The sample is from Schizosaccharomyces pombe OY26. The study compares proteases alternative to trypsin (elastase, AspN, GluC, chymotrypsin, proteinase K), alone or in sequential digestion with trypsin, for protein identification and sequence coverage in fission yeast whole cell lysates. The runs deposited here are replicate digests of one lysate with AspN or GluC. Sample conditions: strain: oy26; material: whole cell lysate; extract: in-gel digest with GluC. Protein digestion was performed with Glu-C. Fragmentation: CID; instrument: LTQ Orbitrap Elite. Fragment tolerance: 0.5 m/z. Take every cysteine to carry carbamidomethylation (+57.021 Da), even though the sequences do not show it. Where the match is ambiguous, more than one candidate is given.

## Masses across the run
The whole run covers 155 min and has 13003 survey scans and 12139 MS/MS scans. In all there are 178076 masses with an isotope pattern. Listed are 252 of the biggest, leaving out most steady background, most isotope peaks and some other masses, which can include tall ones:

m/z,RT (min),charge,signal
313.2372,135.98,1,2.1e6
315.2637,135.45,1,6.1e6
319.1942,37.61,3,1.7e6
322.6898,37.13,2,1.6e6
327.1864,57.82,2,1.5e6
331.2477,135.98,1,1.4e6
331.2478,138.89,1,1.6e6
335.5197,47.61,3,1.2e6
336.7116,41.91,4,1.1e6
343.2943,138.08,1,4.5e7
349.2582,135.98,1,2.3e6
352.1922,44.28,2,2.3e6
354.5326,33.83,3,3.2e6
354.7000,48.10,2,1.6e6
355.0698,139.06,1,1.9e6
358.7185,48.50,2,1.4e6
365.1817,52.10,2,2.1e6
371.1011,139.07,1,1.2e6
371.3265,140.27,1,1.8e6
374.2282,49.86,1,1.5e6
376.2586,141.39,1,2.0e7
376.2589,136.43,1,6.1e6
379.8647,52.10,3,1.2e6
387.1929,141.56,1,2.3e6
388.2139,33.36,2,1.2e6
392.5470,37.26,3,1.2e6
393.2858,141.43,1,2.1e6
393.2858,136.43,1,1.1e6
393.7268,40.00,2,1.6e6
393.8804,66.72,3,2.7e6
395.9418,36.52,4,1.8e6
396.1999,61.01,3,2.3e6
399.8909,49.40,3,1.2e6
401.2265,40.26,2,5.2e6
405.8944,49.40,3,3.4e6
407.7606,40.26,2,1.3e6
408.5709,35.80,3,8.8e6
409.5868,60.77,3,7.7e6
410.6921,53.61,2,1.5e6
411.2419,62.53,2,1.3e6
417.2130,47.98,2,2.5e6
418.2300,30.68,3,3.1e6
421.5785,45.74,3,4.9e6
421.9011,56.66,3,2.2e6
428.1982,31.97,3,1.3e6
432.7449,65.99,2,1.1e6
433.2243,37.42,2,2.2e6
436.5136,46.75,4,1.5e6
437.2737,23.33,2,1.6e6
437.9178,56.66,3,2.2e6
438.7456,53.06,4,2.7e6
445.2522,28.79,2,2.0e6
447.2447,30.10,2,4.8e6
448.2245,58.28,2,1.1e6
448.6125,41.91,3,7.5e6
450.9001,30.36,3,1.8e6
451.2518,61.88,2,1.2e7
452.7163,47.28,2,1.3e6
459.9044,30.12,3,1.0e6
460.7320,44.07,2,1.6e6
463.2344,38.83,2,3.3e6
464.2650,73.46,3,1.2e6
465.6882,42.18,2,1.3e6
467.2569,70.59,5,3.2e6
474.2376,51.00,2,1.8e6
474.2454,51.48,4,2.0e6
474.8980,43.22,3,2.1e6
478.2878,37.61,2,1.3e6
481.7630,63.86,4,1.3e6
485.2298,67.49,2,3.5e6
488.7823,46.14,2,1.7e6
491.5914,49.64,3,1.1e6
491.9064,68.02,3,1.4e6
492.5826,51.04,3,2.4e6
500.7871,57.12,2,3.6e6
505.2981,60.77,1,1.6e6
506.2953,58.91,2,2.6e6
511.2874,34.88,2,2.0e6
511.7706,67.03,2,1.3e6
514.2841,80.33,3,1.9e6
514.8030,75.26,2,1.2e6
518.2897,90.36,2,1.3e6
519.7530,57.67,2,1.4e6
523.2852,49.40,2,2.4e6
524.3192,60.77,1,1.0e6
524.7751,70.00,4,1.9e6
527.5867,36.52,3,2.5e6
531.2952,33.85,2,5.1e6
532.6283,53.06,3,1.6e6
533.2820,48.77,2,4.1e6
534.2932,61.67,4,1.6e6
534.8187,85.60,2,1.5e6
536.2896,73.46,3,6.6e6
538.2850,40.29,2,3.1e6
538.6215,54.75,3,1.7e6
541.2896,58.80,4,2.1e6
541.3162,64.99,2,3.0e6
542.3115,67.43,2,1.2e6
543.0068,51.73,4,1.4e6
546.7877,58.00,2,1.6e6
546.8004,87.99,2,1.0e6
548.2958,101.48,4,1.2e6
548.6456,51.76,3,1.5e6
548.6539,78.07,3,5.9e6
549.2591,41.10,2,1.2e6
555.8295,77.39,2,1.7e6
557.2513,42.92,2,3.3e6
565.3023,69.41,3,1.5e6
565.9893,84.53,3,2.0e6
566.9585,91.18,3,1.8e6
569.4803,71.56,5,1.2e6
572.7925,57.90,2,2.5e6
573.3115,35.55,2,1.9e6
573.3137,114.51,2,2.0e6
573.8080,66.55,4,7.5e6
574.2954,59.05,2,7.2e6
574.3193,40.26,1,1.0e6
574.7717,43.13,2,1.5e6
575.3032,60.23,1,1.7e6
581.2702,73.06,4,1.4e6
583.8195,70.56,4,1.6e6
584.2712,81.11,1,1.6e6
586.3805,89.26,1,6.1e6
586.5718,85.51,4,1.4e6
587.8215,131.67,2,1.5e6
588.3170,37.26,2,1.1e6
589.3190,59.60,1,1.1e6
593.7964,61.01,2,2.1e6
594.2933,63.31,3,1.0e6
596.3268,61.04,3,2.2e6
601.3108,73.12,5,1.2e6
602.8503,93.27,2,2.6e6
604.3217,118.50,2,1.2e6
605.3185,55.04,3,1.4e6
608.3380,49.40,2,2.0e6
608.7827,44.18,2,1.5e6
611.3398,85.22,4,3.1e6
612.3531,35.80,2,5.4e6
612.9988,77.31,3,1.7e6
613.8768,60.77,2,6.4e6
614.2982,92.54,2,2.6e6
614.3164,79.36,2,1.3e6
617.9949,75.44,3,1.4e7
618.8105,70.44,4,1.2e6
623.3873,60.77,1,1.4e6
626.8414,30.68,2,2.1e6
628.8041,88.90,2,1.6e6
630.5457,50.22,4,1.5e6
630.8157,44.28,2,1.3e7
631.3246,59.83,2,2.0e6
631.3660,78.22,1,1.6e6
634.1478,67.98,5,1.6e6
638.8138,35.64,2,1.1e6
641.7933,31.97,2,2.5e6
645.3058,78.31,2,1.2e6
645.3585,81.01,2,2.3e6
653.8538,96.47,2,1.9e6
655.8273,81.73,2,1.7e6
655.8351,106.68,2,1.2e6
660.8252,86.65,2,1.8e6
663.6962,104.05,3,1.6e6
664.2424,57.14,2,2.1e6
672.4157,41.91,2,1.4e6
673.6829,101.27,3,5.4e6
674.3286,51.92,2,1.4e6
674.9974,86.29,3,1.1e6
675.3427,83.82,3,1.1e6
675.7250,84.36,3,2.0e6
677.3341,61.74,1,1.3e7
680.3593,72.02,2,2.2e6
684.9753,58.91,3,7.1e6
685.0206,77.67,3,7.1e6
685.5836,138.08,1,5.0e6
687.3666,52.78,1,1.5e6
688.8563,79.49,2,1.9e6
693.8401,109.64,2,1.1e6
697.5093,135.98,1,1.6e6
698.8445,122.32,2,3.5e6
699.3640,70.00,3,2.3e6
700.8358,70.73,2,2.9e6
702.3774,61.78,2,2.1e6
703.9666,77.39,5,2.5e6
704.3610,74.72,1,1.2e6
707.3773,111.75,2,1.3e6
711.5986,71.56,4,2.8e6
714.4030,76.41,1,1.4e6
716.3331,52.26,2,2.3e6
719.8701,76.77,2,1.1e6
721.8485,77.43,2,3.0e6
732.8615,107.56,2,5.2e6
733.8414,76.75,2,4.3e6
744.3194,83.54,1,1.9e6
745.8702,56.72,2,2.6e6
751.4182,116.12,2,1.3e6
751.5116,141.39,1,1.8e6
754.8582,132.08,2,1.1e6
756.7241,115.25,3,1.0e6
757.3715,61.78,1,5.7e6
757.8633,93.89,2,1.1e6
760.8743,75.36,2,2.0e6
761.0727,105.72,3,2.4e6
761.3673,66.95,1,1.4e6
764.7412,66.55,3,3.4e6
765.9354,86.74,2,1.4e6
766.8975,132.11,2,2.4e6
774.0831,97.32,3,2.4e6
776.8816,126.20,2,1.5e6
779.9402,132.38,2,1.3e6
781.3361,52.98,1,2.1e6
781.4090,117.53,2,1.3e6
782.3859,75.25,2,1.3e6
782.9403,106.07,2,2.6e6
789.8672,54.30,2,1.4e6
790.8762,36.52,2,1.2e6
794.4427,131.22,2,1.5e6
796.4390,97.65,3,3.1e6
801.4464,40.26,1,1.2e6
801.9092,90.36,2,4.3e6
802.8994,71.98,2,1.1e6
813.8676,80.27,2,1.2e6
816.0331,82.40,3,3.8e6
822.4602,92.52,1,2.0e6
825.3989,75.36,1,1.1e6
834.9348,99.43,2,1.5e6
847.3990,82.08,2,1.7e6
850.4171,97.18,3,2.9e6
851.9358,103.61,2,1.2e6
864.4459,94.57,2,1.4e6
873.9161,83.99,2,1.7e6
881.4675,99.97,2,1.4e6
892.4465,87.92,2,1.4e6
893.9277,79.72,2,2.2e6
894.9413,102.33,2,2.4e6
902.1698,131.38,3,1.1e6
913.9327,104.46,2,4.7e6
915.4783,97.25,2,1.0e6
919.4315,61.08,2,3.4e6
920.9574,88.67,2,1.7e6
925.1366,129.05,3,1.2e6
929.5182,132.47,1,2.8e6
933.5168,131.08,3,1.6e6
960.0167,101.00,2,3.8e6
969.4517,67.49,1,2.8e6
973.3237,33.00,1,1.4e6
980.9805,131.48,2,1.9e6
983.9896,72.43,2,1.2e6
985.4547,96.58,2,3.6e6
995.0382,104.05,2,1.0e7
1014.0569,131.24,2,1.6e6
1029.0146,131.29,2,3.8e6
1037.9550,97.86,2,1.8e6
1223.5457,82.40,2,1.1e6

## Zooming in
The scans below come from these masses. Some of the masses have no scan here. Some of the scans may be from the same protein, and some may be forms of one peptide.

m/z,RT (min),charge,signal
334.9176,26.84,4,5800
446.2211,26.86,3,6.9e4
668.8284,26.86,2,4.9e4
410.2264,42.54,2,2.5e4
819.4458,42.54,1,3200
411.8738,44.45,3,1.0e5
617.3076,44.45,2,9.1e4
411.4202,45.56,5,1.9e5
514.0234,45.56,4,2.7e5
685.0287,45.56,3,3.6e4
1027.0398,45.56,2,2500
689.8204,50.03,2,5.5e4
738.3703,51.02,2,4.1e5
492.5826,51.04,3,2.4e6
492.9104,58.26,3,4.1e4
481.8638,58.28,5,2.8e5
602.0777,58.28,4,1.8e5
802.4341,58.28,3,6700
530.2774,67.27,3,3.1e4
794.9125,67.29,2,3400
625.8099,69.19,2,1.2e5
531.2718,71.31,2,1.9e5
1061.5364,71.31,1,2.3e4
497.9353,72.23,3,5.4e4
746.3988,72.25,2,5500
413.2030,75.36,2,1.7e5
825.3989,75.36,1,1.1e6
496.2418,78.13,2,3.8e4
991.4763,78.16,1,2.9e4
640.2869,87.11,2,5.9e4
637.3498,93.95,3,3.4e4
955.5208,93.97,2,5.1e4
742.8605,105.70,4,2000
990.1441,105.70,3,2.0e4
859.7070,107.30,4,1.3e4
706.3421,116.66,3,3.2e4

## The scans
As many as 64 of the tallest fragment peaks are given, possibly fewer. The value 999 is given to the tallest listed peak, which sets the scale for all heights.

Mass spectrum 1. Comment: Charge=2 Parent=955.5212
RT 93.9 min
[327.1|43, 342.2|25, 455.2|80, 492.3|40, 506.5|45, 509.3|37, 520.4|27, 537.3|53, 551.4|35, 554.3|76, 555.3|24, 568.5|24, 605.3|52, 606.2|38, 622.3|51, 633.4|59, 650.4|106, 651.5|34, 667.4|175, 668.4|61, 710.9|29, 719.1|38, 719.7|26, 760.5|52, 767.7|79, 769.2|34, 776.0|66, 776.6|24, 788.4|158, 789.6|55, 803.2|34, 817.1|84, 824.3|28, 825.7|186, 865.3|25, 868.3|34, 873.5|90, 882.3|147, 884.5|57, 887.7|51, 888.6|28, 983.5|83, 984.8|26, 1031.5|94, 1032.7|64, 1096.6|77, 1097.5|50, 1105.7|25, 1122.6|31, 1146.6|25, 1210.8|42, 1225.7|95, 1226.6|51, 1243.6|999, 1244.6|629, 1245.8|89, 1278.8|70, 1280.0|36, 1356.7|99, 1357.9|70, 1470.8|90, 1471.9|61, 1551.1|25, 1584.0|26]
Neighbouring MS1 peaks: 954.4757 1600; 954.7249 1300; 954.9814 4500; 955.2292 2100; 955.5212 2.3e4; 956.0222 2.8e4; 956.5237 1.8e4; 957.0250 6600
Ions assigned: b3 at 327.1; y3-H2O at 342.2; b5-NH3 at 537.3; b5 at 554.3; b5 isotope at 555.3; y12++ at 622.3; b6-NH3 at 650.4; b6-NH3 isotope at 651.5; b6 at 667.4; b6 isotope at 668.4; y7 at 788.4; b16++ at 825.7; b17++ at 882.3; y10 at 1031.5; y10 isotope at 1032.7; b11-NH3 at 1105.7; b11 at 1122.6; y11 at 1146.6; y12-H2O at 1225.7; y12 at 1243.6; y12 isotope at 1244.6; b12 at 1278.8; b12 isotope at 1280.0; y13 at 1356.7; y14 at 1470.8; y14 isotope at 1471.9
Best hit: IVNLNLPDGSVRSGQVLE, 99%

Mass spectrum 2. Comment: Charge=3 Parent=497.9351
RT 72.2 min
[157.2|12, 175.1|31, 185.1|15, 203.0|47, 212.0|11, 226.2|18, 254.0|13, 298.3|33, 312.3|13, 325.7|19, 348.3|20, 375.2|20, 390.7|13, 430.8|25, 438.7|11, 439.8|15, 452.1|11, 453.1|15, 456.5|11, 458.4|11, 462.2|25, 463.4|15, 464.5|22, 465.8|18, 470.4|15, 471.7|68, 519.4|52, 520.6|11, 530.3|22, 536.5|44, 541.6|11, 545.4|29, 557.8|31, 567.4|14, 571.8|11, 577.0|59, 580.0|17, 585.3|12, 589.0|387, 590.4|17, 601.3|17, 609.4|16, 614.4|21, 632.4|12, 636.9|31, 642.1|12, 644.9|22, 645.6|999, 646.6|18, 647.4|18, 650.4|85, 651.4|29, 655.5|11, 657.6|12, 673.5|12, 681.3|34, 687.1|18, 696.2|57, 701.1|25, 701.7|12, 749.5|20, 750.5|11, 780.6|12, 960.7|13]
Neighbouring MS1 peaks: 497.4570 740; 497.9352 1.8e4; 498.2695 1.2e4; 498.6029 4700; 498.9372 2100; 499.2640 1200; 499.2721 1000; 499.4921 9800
Ions assigned: a2 at 175.1; b2 at 203.0; b3-H2O at 298.3; y11+++ at 430.8; y12+++ at 464.5; y4 at 519.4; y4 isotope at 520.6; y9++ at 545.4; y10++ at 589.0; y11++ at 645.6; y5 at 650.4; y5 isotope at 651.4; y12++ at 696.2; y6 at 749.5; y6 isotope at 750.5
Best hit: TTISEPNVMMKLK, 99%

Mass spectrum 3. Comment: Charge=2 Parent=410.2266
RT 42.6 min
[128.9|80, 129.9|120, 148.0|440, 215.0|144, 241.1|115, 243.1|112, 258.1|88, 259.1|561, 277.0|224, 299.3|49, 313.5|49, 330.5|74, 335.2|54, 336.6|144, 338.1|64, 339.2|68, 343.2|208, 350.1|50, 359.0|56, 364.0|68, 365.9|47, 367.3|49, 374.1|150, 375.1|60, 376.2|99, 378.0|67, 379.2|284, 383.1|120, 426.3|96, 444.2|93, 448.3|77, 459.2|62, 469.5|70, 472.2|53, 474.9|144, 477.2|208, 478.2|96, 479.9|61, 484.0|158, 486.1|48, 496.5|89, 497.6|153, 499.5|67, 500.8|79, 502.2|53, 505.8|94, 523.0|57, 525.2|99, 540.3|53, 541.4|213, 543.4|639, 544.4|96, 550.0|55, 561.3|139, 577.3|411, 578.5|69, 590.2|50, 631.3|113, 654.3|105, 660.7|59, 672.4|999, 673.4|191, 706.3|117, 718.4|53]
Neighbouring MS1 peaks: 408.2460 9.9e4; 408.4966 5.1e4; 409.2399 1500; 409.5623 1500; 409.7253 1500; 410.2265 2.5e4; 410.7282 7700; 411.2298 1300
Ions assigned: y1 at 148.0; y2-H2O at 259.1; y2 at 277.0; b3 at 343.2; y3 at 376.2; b4-H2O at 426.3; b4 at 444.2; y4-H2O at 459.2; y4 at 477.2; b5-H2O at 525.2; b5 at 543.4; b5 isotope at 544.4; y5 at 590.2; b6-H2O at 654.3; b6 at 672.4; b6 isotope at 673.4
Best hit: KTITVEE, 99%

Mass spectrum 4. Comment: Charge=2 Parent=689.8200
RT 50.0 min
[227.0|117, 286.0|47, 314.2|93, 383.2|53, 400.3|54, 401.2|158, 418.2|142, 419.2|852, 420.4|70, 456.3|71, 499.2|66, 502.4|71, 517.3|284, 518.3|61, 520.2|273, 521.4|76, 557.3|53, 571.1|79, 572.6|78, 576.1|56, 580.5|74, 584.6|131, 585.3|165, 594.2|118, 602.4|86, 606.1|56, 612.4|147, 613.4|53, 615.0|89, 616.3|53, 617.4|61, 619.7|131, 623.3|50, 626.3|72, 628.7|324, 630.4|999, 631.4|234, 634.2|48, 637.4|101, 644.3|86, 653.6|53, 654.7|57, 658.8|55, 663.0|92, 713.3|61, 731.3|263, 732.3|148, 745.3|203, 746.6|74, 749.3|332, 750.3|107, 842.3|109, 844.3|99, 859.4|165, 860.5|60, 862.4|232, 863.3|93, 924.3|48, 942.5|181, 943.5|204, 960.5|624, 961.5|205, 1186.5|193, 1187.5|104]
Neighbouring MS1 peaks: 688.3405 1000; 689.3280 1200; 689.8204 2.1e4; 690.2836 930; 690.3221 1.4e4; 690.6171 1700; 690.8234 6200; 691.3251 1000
Ions assigned: b3-NH3 at 286.0; b4-H2O at 400.3; b4-NH3 or y4-H2O at 401.2; b4 at 418.2; y4 at 419.2; y4 isotope at 420.4; b5-H2O at 499.2; b5 at 517.3; b5 isotope at 518.3; y5 at 520.2; y5 isotope at 521.4; a6 at 602.4; b6-H2O at 612.4; y6-H2O at 616.3; b6 at 630.4; b6 isotope at 631.4; y6 at 634.2; b12++ or y12-H2O++ at 637.4; y7-H2O at 731.3; b7 at 745.3; y7 at 749.3; y7 isotope at 750.3; b8-NH3 at 842.3; y8-H2O at 844.3; b8 at 859.4; b8 isotope at 860.5; y8 at 862.4; y8 isotope at 863.3; b9-H2O at 942.5; b9-NH3 or y9-H2O at 943.5; b9 at 960.5; y9 at 961.5; b11 at 1186.5
Best hit: SSKDVIDNTPESS, 99%

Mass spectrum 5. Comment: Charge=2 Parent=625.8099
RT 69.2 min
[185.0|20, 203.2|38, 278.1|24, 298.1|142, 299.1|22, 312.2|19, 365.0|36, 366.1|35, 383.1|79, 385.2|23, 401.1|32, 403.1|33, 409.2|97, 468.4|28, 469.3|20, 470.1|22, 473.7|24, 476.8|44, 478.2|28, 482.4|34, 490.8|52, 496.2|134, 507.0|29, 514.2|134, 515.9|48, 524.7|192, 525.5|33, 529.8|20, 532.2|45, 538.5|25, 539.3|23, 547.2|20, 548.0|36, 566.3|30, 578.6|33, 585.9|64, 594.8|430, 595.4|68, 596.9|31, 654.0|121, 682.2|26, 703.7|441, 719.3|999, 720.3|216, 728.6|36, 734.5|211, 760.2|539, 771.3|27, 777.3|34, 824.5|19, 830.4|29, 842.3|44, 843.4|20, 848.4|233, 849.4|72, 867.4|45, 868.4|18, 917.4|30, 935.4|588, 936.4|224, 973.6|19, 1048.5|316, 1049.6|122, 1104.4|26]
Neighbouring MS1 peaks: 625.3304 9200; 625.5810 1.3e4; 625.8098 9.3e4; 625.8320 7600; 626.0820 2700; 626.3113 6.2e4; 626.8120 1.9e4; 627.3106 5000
Against scan 2, this peptide measures about 241.18 Da lighter. The peaks in common include scan 2's b2. Shifted by that mass, divided by the ion's charge: that scan's y4 to 278.1 (y2 here), y5 to 409.2 (y3 here), y10++ to 468.4 (y8++ here), y11++ to 524.7 (y9++ here).
Ions assigned: b2 at 203.2; y2 at 278.1; b3-H2O at 298.1; b4-H2O at 385.2; b4 at 403.1; y3 at 409.2; y8++ at 468.4; b5-H2O at 514.2; y9++ at 524.7; b5 at 532.2; y6 at 719.3; y6 isotope at 720.3; b8-H2O at 824.5; y7-H2O at 830.4; b8 at 842.3; b8 isotope at 843.4; y7 at 848.4; y7 isotope at 849.4; y8-H2O at 917.4; y8 at 935.4; y8 isotope at 936.4; y9 at 1048.5; y9 isotope at 1049.6; b10 at 1104.4
Best hit: TTISEPNVMMK, 99%

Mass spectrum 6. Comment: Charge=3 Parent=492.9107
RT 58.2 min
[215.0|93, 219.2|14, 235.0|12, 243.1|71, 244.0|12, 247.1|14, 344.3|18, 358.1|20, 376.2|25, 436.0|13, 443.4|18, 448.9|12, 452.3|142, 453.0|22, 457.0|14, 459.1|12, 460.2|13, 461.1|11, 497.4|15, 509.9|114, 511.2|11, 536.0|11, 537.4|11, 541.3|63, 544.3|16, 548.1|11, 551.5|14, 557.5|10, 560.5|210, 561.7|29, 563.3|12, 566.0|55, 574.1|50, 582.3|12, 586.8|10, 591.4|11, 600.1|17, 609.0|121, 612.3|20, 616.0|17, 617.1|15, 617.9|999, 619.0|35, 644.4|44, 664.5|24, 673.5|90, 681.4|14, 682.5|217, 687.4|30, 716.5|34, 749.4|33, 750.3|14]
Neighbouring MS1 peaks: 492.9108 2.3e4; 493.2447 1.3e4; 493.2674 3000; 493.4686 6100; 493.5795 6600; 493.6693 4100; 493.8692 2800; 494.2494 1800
Ions assigned: a2 at 215.0; b2 at 243.1; b3 at 358.1; y8++ at 452.3; y9++ at 509.9; y10++ at 560.5; b10++ at 566.0; b5 at 574.1; y11-H2O++ at 609.0; y11++ at 617.9; y12-H2O++ at 673.5; y12++ at 682.5; y6 at 687.4
Best hit: LEDTN[Deamidated]TDALRKAE, 98%

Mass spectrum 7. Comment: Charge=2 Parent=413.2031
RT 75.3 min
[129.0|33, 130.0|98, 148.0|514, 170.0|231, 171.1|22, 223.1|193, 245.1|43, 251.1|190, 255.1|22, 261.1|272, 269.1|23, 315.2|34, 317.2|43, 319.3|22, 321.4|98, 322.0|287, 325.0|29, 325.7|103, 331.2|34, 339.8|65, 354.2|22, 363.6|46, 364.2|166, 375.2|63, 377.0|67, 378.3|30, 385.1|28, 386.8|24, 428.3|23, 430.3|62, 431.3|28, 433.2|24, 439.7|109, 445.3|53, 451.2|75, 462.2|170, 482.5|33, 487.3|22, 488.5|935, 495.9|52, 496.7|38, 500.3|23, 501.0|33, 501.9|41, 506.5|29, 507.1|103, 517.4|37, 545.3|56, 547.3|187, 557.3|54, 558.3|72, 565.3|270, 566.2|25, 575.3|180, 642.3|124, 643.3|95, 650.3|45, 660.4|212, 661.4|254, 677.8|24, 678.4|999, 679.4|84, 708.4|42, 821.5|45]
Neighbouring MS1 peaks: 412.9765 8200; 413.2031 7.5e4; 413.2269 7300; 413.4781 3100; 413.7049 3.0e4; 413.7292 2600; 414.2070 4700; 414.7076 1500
Ions assigned: y1 at 148.0; a2 at 223.1; b2 at 251.1; y2 at 261.1; b3 at 364.2; y3 at 375.2; b4-H2O at 433.2; y4-NH3 at 445.3; b4 at 451.2; y4 at 462.2; b5-H2O at 547.3; y5-H2O at 557.3; y5-NH3 at 558.3; b5 at 565.3; b5 isotope at 566.2; y5 at 575.3; a6 at 650.3; b6-H2O at 660.4; b6-NH3 at 661.4; b6 at 678.4; b6 isotope at 679.4
Best hit: SYISNIE, 99%

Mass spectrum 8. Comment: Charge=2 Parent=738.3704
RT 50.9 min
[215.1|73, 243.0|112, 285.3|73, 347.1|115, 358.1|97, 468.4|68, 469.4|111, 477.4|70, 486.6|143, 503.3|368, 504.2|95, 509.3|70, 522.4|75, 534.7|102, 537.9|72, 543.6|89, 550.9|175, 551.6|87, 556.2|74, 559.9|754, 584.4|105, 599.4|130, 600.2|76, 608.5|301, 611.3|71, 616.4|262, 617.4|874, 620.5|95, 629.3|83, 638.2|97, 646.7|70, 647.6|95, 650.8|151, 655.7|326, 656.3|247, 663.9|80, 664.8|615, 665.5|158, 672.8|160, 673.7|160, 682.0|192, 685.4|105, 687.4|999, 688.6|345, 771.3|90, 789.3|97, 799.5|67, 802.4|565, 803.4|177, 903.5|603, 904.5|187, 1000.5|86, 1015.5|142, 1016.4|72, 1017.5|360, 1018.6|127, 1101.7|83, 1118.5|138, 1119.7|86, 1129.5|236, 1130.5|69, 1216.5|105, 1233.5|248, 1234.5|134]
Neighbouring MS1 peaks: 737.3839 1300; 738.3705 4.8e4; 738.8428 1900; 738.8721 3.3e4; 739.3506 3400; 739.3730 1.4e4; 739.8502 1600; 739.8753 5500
Relative to scan 6, the neutral mass is about 0.98 Da lighter. The peaks in common include scan 6's b2, b3 and y6.
Ions assigned: a2 at 215.1; b2 at 243.0; y3 at 347.1; b3 at 358.1; y4 at 503.3; y4 isotope at 504.2; y9++ at 509.3; y10-H2O++ at 550.9; b5-NH3 at 556.2; y10++ at 559.9; y5-NH3 at 599.4; y5 at 616.4; y11++ at 617.4; b11++ at 629.3; b12++ at 664.8; y12++ at 682.0; y6 at 687.4; y6 isotope at 688.6; b7-H2O at 771.3; b7 at 789.3; y7 at 802.4; y7 isotope at 803.4; y8 at 903.5; y8 isotope at 904.5; y9-NH3 at 1000.5; y9 at 1017.5; y9 isotope at 1018.6; y10 at 1118.5; y10 isotope at 1119.7; b10 at 1129.5; b10 isotope at 1130.5; y11-NH3 at 1216.5; y11 at 1233.5; y11 isotope at 1234.5
Best hit: LEDTNTDALRKAE, 99%

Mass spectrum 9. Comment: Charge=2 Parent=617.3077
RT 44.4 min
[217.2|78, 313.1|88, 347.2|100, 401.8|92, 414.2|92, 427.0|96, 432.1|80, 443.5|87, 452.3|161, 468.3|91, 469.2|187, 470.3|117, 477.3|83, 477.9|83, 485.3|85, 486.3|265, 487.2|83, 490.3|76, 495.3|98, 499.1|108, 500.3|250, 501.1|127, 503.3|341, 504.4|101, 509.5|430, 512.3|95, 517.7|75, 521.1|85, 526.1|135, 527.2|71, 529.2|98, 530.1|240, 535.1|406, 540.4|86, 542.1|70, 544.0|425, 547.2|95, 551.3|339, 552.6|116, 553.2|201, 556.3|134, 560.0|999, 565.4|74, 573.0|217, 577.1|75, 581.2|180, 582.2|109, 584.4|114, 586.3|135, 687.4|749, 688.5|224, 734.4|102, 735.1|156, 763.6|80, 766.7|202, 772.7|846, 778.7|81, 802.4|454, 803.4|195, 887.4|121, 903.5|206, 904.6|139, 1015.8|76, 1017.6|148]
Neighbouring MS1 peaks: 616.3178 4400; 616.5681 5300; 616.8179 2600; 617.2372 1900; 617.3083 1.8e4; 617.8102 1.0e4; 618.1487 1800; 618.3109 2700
Compared with scan 8, the neutral mass is about 242.13 Da lighter. Recurring here: scan 8's y3, y4, y6, y7, y8, y9, y9++ and y10++. Shifted by that mass, divided by the ion's charge: that scan's b7 to 547.2 (b5 here), b10 to 887.4 (b8 here), b12++ to 544.0 (b10++ here).
Ions assigned: b2 at 217.2; b3-H2O at 313.1; y3 at 347.2; y7++ at 401.8; b4-H2O at 414.2; b4 at 432.1; y8++ at 452.3; y4-H2O at 485.3; y4-NH3 at 486.3; y4-NH3 isotope at 487.2; y4 at 503.3; y4 isotope at 504.4; y9++ at 509.5; b5-H2O at 529.2; b10++ at 544.0; b5 at 547.2; y10++ at 560.0; y6 at 687.4; y6 isotope at 688.5; y7 at 802.4; y7 isotope at 803.4; b8 at 887.4; y8 at 903.5; y8 isotope at 904.6; y9 at 1017.6
Best hit: DTNTDALRKAE, 99%

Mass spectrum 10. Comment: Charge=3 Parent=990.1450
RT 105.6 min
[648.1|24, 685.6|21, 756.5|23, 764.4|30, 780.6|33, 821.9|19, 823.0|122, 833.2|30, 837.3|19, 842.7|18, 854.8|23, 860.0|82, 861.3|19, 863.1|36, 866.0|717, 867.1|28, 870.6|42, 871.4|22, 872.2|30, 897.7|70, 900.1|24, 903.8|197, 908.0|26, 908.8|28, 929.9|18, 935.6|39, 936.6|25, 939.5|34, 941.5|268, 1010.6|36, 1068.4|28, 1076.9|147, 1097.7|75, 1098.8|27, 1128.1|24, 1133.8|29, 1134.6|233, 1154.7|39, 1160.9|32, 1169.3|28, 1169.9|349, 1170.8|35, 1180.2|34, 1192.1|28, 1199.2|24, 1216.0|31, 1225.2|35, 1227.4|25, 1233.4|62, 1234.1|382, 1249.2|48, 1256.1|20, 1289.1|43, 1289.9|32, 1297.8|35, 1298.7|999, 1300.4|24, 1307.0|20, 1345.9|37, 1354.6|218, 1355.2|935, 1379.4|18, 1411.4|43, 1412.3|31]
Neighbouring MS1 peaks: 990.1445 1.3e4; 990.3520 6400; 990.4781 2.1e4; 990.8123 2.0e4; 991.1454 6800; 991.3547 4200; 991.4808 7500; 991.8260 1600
Ions assigned: b24+++ at 823.0; b25+++ at 866.0; b26+++ at 903.8; y16++ at 908.0; b9 at 939.5; b27+++ at 941.5; b10 at 1010.6; b21++ at 1076.9; b11 at 1097.7; b11 isotope at 1098.8; b12 at 1154.7; b23++ at 1169.9; b26++ at 1354.6; b27++ at 1411.4
Best hit: VLVDLAGRDASGPFEDVGHSEDAQELLE, 90%

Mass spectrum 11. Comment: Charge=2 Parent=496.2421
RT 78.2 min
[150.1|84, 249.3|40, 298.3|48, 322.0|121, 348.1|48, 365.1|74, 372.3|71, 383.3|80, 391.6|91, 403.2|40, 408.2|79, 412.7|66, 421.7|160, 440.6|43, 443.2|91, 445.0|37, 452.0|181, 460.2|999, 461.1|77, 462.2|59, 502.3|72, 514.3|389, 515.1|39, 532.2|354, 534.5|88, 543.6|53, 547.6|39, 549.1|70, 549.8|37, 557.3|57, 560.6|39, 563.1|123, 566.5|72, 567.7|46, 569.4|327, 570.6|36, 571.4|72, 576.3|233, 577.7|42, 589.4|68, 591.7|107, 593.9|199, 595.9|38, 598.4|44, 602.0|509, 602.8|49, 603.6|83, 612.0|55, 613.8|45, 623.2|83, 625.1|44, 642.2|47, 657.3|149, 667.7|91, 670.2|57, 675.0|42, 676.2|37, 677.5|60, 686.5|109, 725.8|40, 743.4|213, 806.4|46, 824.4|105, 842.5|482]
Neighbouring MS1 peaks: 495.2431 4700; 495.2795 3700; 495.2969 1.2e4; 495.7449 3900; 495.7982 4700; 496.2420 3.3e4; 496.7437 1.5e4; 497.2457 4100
Compared with scan 5, the neutral mass is about 259.14 Da lighter. The peaks in common include that scan's b4, b5 and b8. Moved by the same mass: that scan's y3 to 150.1 (y1 here), y6 to 460.2 (y4 here), y7 to 589.4 (y5 here).
Ions assigned: y1 at 150.1; y2 at 249.3; b3-H2O at 298.3; b4 at 403.2; y4-NH3 at 443.2; y4 at 460.2; y4 isotope at 461.1; b5-H2O at 514.3; b5 at 532.2; y5 at 589.4; b7 at 743.4; b8-H2O at 824.4; b8 at 842.5
Best hit: TTISEPNVM, 99%

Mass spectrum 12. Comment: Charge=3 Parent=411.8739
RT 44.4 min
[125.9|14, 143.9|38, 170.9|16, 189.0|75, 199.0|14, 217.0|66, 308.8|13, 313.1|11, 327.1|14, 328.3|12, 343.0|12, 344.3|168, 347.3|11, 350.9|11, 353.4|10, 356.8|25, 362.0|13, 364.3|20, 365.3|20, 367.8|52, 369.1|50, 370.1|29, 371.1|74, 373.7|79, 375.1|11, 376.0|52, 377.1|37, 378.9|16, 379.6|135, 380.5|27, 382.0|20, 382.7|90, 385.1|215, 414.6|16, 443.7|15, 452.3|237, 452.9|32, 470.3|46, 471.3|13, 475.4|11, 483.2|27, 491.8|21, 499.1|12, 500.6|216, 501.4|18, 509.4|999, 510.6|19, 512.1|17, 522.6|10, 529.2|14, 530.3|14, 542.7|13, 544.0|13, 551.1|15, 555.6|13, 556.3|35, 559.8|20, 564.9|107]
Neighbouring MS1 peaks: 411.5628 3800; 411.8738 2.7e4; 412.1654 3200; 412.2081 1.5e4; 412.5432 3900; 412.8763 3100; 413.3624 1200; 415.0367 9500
Same neutral mass as scan 9, in a different charge state and at about the same time. Recurring here: scan 9's b2, y8++, y9++ and y10++.
Ions assigned: a2 at 189.0; b2 at 217.0; y6++ at 344.3; y8++ at 452.3; y9-H2O++ or y9-NH3++ at 500.6; y9++ at 509.4; y10++ at 559.8
Best hit: DTNTDALRKAE, 99%

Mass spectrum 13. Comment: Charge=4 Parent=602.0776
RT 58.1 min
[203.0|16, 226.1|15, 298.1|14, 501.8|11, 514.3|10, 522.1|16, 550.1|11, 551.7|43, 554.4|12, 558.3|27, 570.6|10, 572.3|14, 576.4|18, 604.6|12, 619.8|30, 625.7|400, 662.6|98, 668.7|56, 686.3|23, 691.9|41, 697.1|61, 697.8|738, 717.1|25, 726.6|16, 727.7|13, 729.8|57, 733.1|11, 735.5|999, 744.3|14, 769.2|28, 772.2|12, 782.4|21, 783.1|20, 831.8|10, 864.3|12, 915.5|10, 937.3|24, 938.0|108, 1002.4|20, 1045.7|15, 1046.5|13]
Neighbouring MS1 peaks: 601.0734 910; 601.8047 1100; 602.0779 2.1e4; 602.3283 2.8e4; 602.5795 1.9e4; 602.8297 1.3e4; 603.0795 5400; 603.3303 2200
Ions assigned: y16+++ at 625.7; y17-H2O+++ at 662.6; y17+++ at 668.7; y18+++ at 697.8; y12++ at 717.1; y19+++ at 735.5; y13++ at 782.4
Best hit: TTISEPNVMMKLKRGDKSKIE, 90%

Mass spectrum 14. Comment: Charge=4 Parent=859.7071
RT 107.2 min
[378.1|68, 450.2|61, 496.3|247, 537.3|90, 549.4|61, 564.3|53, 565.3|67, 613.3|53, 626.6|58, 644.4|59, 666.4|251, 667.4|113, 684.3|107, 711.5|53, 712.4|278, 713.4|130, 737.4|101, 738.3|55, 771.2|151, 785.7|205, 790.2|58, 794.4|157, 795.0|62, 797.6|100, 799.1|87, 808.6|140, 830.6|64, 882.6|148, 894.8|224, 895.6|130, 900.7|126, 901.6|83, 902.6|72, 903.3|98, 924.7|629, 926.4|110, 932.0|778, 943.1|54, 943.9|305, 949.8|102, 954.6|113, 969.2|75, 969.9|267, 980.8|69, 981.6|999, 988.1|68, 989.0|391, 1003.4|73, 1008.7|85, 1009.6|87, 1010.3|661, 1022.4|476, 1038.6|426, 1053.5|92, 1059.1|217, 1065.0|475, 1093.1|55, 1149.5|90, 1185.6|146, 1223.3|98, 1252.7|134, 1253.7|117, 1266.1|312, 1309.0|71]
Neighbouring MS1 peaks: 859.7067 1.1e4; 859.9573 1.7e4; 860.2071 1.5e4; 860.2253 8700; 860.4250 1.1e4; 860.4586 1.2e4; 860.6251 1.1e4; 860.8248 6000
Ions assigned: y4 at 496.3; b6-H2O at 626.6; b6 at 644.4; y6 at 666.4; y6 isotope at 667.4; y7 at 737.4; y7 isotope at 738.3; y23+++ at 797.6; b23+++ at 799.1; y8 at 808.6; b26+++ at 900.7; b27+++ at 924.7; y27+++ at 932.0; y19++ at 1010.3; y30+++ at 1022.4; y31+++ at 1065.0; b21++ at 1093.1; y12 at 1252.7; y12 isotope at 1253.7
Best hit: MIQTGISSIDGLNSIARGQKIPIFSAAGLPHNE, 99%

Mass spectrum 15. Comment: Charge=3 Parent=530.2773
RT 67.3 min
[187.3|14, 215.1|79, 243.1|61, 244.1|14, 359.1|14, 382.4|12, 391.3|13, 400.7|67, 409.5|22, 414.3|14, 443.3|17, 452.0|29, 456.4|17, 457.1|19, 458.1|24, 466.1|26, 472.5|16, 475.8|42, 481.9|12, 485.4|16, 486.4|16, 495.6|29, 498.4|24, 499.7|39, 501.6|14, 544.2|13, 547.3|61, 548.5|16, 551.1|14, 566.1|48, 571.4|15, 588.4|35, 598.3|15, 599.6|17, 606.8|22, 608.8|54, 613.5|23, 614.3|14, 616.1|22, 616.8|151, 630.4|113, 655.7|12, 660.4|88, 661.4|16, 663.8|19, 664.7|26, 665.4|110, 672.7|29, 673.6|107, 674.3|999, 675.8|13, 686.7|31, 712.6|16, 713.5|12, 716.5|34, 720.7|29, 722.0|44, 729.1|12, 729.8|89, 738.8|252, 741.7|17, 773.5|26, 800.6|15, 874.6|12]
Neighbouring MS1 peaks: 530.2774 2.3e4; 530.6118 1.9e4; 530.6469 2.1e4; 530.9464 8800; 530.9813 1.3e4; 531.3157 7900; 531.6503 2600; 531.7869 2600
Ions assigned: y12++ at 673.6; y13++ at 738.8
Best hit: LEDTNTDALRKAEL, 99%

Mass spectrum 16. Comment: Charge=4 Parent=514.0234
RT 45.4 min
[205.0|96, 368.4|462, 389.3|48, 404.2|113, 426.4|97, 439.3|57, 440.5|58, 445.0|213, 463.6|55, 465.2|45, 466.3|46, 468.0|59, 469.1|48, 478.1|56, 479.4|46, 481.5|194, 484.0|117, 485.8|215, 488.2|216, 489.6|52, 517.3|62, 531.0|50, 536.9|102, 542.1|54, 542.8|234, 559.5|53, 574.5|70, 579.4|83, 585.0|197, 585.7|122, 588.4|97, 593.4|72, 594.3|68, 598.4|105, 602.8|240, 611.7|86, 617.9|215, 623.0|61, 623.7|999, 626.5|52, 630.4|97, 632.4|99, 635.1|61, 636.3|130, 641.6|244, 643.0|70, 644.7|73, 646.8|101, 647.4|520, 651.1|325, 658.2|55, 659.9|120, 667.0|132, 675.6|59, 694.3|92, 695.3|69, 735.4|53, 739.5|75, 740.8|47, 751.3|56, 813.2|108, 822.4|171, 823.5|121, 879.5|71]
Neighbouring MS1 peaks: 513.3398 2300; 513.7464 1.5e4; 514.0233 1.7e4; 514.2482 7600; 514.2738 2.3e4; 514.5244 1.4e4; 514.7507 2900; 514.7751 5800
Ions assigned: y6++ at 368.4; y3 at 389.3; y4 at 517.3; y5 at 588.4; y10++ at 611.7; y15+++ at 623.7; b16+++ at 636.3; y16+++ at 647.4; b11-H2O++ at 651.1; b11++ at 659.9; y11++ at 675.6; y6 at 735.4; y12++ at 739.5; y13++ at 813.2
Best hit: NADKFKQQDKDFAKKLE, 99%

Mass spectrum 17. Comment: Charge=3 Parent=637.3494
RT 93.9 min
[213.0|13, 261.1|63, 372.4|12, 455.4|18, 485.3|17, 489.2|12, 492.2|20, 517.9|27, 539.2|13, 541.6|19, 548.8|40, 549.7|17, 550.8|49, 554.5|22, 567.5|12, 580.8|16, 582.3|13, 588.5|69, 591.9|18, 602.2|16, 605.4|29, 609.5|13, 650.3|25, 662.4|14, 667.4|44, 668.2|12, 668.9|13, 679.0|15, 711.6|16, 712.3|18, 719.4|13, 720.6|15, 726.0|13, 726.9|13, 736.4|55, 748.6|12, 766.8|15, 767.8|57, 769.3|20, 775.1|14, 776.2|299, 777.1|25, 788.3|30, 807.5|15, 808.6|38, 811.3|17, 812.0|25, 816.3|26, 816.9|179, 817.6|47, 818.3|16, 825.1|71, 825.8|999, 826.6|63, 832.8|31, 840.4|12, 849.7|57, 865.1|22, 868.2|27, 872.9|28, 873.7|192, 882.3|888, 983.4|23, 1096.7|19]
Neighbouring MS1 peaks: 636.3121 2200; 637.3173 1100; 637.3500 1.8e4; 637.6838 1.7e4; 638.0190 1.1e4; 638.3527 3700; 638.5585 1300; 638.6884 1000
The same neutral mass as scan 1, at another charge and at about the same time. Shared peaks include that scan's b6, b16++, b17++ and y7.
Ions assigned: y2 at 261.1; b6-NH3 at 650.3; b6 at 667.4; b15++ at 776.2; y7 at 788.3; b16-NH3++ or b16-H2O++ at 816.9; b16++ at 825.8; y16++ at 849.7; b17++ at 882.3
Best hit: IVNLNLPDGSVRSGQVLE, 90%

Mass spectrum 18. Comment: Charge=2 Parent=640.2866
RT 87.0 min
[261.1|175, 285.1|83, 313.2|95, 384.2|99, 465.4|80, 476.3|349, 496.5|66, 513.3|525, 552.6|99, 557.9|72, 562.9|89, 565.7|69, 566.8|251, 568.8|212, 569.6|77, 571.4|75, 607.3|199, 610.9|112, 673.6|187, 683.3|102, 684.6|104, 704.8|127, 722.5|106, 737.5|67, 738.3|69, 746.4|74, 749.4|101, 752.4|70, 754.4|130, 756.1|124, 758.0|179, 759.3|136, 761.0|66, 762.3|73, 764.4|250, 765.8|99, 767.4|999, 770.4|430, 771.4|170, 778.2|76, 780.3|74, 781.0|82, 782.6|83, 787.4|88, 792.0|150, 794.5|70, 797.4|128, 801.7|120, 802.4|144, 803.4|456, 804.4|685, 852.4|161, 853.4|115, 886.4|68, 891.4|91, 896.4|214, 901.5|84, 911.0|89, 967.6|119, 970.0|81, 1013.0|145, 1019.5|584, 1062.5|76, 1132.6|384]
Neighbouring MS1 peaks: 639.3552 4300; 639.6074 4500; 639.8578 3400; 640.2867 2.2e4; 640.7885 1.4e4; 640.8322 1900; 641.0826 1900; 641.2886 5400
Ions assigned: y2 at 261.1; b3 at 313.2; b4 at 384.2; y4 at 476.3; b5 at 513.3; y5 at 607.3; y6 at 767.4; b7-NH3 at 787.4; b7 at 804.4; b8 at 891.4; y7 at 896.4; b9 at 1019.5; y9-H2O at 1062.5; b10 at 1132.6
Best hit: AQLAECMSQLE, 99%

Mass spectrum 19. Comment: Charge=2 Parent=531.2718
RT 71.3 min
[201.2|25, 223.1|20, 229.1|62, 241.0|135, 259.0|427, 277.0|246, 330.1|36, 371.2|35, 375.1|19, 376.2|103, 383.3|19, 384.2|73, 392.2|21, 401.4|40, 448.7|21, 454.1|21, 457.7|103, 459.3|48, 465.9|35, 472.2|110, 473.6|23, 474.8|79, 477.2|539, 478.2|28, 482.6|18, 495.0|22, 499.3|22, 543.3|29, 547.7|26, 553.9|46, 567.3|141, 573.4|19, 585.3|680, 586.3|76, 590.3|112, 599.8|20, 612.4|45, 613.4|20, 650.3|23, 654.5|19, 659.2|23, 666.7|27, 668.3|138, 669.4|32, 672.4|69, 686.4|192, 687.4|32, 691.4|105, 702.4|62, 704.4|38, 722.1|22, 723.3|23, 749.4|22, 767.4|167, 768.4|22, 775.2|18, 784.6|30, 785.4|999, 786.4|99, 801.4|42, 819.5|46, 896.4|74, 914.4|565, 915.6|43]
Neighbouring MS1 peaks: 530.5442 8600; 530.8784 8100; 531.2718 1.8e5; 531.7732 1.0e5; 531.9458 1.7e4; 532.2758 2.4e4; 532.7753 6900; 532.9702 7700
Compared with scan 3, this peptide measures about 242.09 Da heavier. Shared peaks include scan 3's y2, y3, y4 and y5. Shifted by that mass: that scan's b3 to 585.3 (b5 here), b4 to 686.4 (b6 here), b5 to 785.4 (b7 here), b6 to 914.4 (b8 here).
Ions assigned: y2 at 277.0; b3 at 371.2; y3 at 376.2; b4-H2O at 454.1; b8++ at 457.7; b4 at 472.2; y4 at 477.2; y4 isotope at 478.2; b5-H2O at 567.3; b5 at 585.3; b5 isotope at 586.3; y5 at 590.3; b6-H2O at 668.3; b6 at 686.4; b6 isotope at 687.4; y6 at 691.4; b7-H2O at 767.4; b7 at 785.4; b7 isotope at 786.4; y7-H2O at 801.4; y7 at 819.5; b8-H2O at 896.4; b8 at 914.4; b8 isotope at 915.6
Best hit: [Acetyl]-AEKTITVEE, 99%

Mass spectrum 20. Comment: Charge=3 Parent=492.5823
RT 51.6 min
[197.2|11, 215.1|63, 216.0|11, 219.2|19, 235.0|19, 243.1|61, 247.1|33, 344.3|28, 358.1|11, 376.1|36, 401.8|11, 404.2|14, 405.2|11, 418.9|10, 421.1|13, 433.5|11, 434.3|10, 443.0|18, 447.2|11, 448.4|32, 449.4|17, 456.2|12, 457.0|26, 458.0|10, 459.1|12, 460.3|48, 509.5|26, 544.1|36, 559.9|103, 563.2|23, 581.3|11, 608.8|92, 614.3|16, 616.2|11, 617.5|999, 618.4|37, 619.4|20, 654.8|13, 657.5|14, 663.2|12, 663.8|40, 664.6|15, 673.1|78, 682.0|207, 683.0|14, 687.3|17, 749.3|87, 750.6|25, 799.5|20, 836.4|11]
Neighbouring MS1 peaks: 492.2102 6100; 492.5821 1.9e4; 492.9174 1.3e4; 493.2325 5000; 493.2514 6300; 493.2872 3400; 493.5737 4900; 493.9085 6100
Same neutral mass as scan 8, at another charge. Shared peaks include that scan's b2, y9++, y10++, y11++ and y12++.
Ions assigned: a2 at 215.1; b2 at 243.1; y6++ at 344.3; y9++ at 509.5; y10++ at 559.9; y11++ at 617.5; y12++ at 682.0
Best hit: LEDTNTDALRKAE, 99%

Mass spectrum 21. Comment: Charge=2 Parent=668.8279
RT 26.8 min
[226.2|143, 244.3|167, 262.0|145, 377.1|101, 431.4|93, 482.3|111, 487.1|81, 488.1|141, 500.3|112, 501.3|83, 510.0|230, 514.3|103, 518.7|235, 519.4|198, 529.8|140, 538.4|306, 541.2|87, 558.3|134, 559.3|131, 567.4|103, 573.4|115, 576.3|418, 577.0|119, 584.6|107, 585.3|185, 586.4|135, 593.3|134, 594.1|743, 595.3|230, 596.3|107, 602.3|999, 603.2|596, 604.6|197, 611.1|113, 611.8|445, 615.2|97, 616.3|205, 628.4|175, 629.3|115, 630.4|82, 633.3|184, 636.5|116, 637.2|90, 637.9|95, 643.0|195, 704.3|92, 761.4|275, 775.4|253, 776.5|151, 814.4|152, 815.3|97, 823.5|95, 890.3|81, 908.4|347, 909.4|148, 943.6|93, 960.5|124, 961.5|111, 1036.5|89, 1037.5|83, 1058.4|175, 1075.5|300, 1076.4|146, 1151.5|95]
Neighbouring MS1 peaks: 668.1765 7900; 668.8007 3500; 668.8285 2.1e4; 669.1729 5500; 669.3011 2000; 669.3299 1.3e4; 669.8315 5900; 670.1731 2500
Ions assigned: y2 at 262.0; y3 at 377.1; b9++ at 538.4; b5-H2O at 558.3; b5 at 576.3; b10++ at 602.3; y10++ at 611.8; y5 at 633.3; b6 at 704.3; y6 at 761.4; b7-H2O at 814.4; b7-H2O isotope at 815.3; y7 at 908.4; y7 isotope at 909.4; b8-NH3 at 943.6; b8 at 960.5; y8 at 1036.5; b9 at 1075.5; b9 isotope at 1076.4; y9 at 1151.5
Best hit: NADKFKQQDKD, 99%

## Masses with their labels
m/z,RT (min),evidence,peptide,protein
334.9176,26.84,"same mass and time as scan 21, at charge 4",NADKFKQQDKD,sks2
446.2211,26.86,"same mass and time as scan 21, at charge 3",NADKFKQQDKD,sks2
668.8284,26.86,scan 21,NADKFKQQDKD,sks2
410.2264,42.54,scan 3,KTITVEE,oca8
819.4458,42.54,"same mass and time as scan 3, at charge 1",KTITVEE,oca8
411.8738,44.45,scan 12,DTNTDALRKAE,sks2
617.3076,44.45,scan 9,DTNTDALRKAE,sks2
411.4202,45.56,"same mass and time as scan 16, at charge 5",NADKFKQQDKDFAKKLE,sks2
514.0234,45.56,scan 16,NADKFKQQDKDFAKKLE,sks2
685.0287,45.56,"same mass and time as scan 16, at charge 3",NADKFKQQDKDFAKKLE,sks2
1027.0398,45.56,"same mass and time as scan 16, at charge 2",NADKFKQQDKDFAKKLE,sks2
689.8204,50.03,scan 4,SSKDVIDNTPESS,vma2
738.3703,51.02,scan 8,LEDTNTDALRKAE,sks2
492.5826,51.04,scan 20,LEDTNTDALRKAE,sks2
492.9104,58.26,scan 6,LEDTN[Deamidated]TDALRKAE,sks2
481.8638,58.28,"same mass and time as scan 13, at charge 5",TTISEPNVMMKLKRGDKSKIE,sks2
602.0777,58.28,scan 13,TTISEPNVMMKLKRGDKSKIE,sks2
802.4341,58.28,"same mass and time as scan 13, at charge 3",TTISEPNVMMKLKRGDKSKIE,sks2
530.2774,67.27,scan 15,LEDTNTDALRKAEL,sks2
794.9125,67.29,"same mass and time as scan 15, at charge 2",LEDTNTDALRKAEL,sks2
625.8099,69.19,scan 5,TTISEPNVMMK,sks2
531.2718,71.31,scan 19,[Acetyl]-AEKTITVEE,oca8
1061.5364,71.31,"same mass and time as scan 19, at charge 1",[Acetyl]-AEKTITVEE,oca8
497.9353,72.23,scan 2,TTISEPNVMMKLK,sks2
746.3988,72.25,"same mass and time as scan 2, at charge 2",TTISEPNVMMKLK,sks2
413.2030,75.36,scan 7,SYISNIE,sks2
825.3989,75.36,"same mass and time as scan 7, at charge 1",SYISNIE,sks2
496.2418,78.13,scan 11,TTISEPNVM,sks2
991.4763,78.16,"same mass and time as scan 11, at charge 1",TTISEPNVM,sks2
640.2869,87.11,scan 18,AQLAECMSQLE,sks2
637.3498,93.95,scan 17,IVNLNLPDGSVRSGQVLE,vma2
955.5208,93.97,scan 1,IVNLNLPDGSVRSGQVLE,vma2
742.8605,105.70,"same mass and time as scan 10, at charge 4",VLVDLAGRDASGPFEDVGHSEDAQELLE,oca8
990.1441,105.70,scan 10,VLVDLAGRDASGPFEDVGHSEDAQELLE,oca8
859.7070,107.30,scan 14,MIQTGISSIDGLNSIARGQKIPIFSAAGLPHNE,vma2
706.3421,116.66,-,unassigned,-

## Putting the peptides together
- Scans 1, 4, 14 and 17: 3 peptides of V-type proton ATPase subunit B (vma2, P31411). These scans cover residues 48-65, 146-178 and 491-503 of its 503 residues.
- Scans 2, 5, 6, 7, 8, 9, 11, 12, 13, 15, 16, 18, 20 and 21: 11 peptides of Ribosome-associated molecular chaperone sks2 (sks2, Q10284). These scans cover residues 524-540 and 547-599 of its 613 residues.
- Scans 3, 10 and 19: 3 peptides of Probable cytochrome b5 2 (oca8, Q9USM6). These scans cover residues 2-10 and 44-71 of its 129 residues.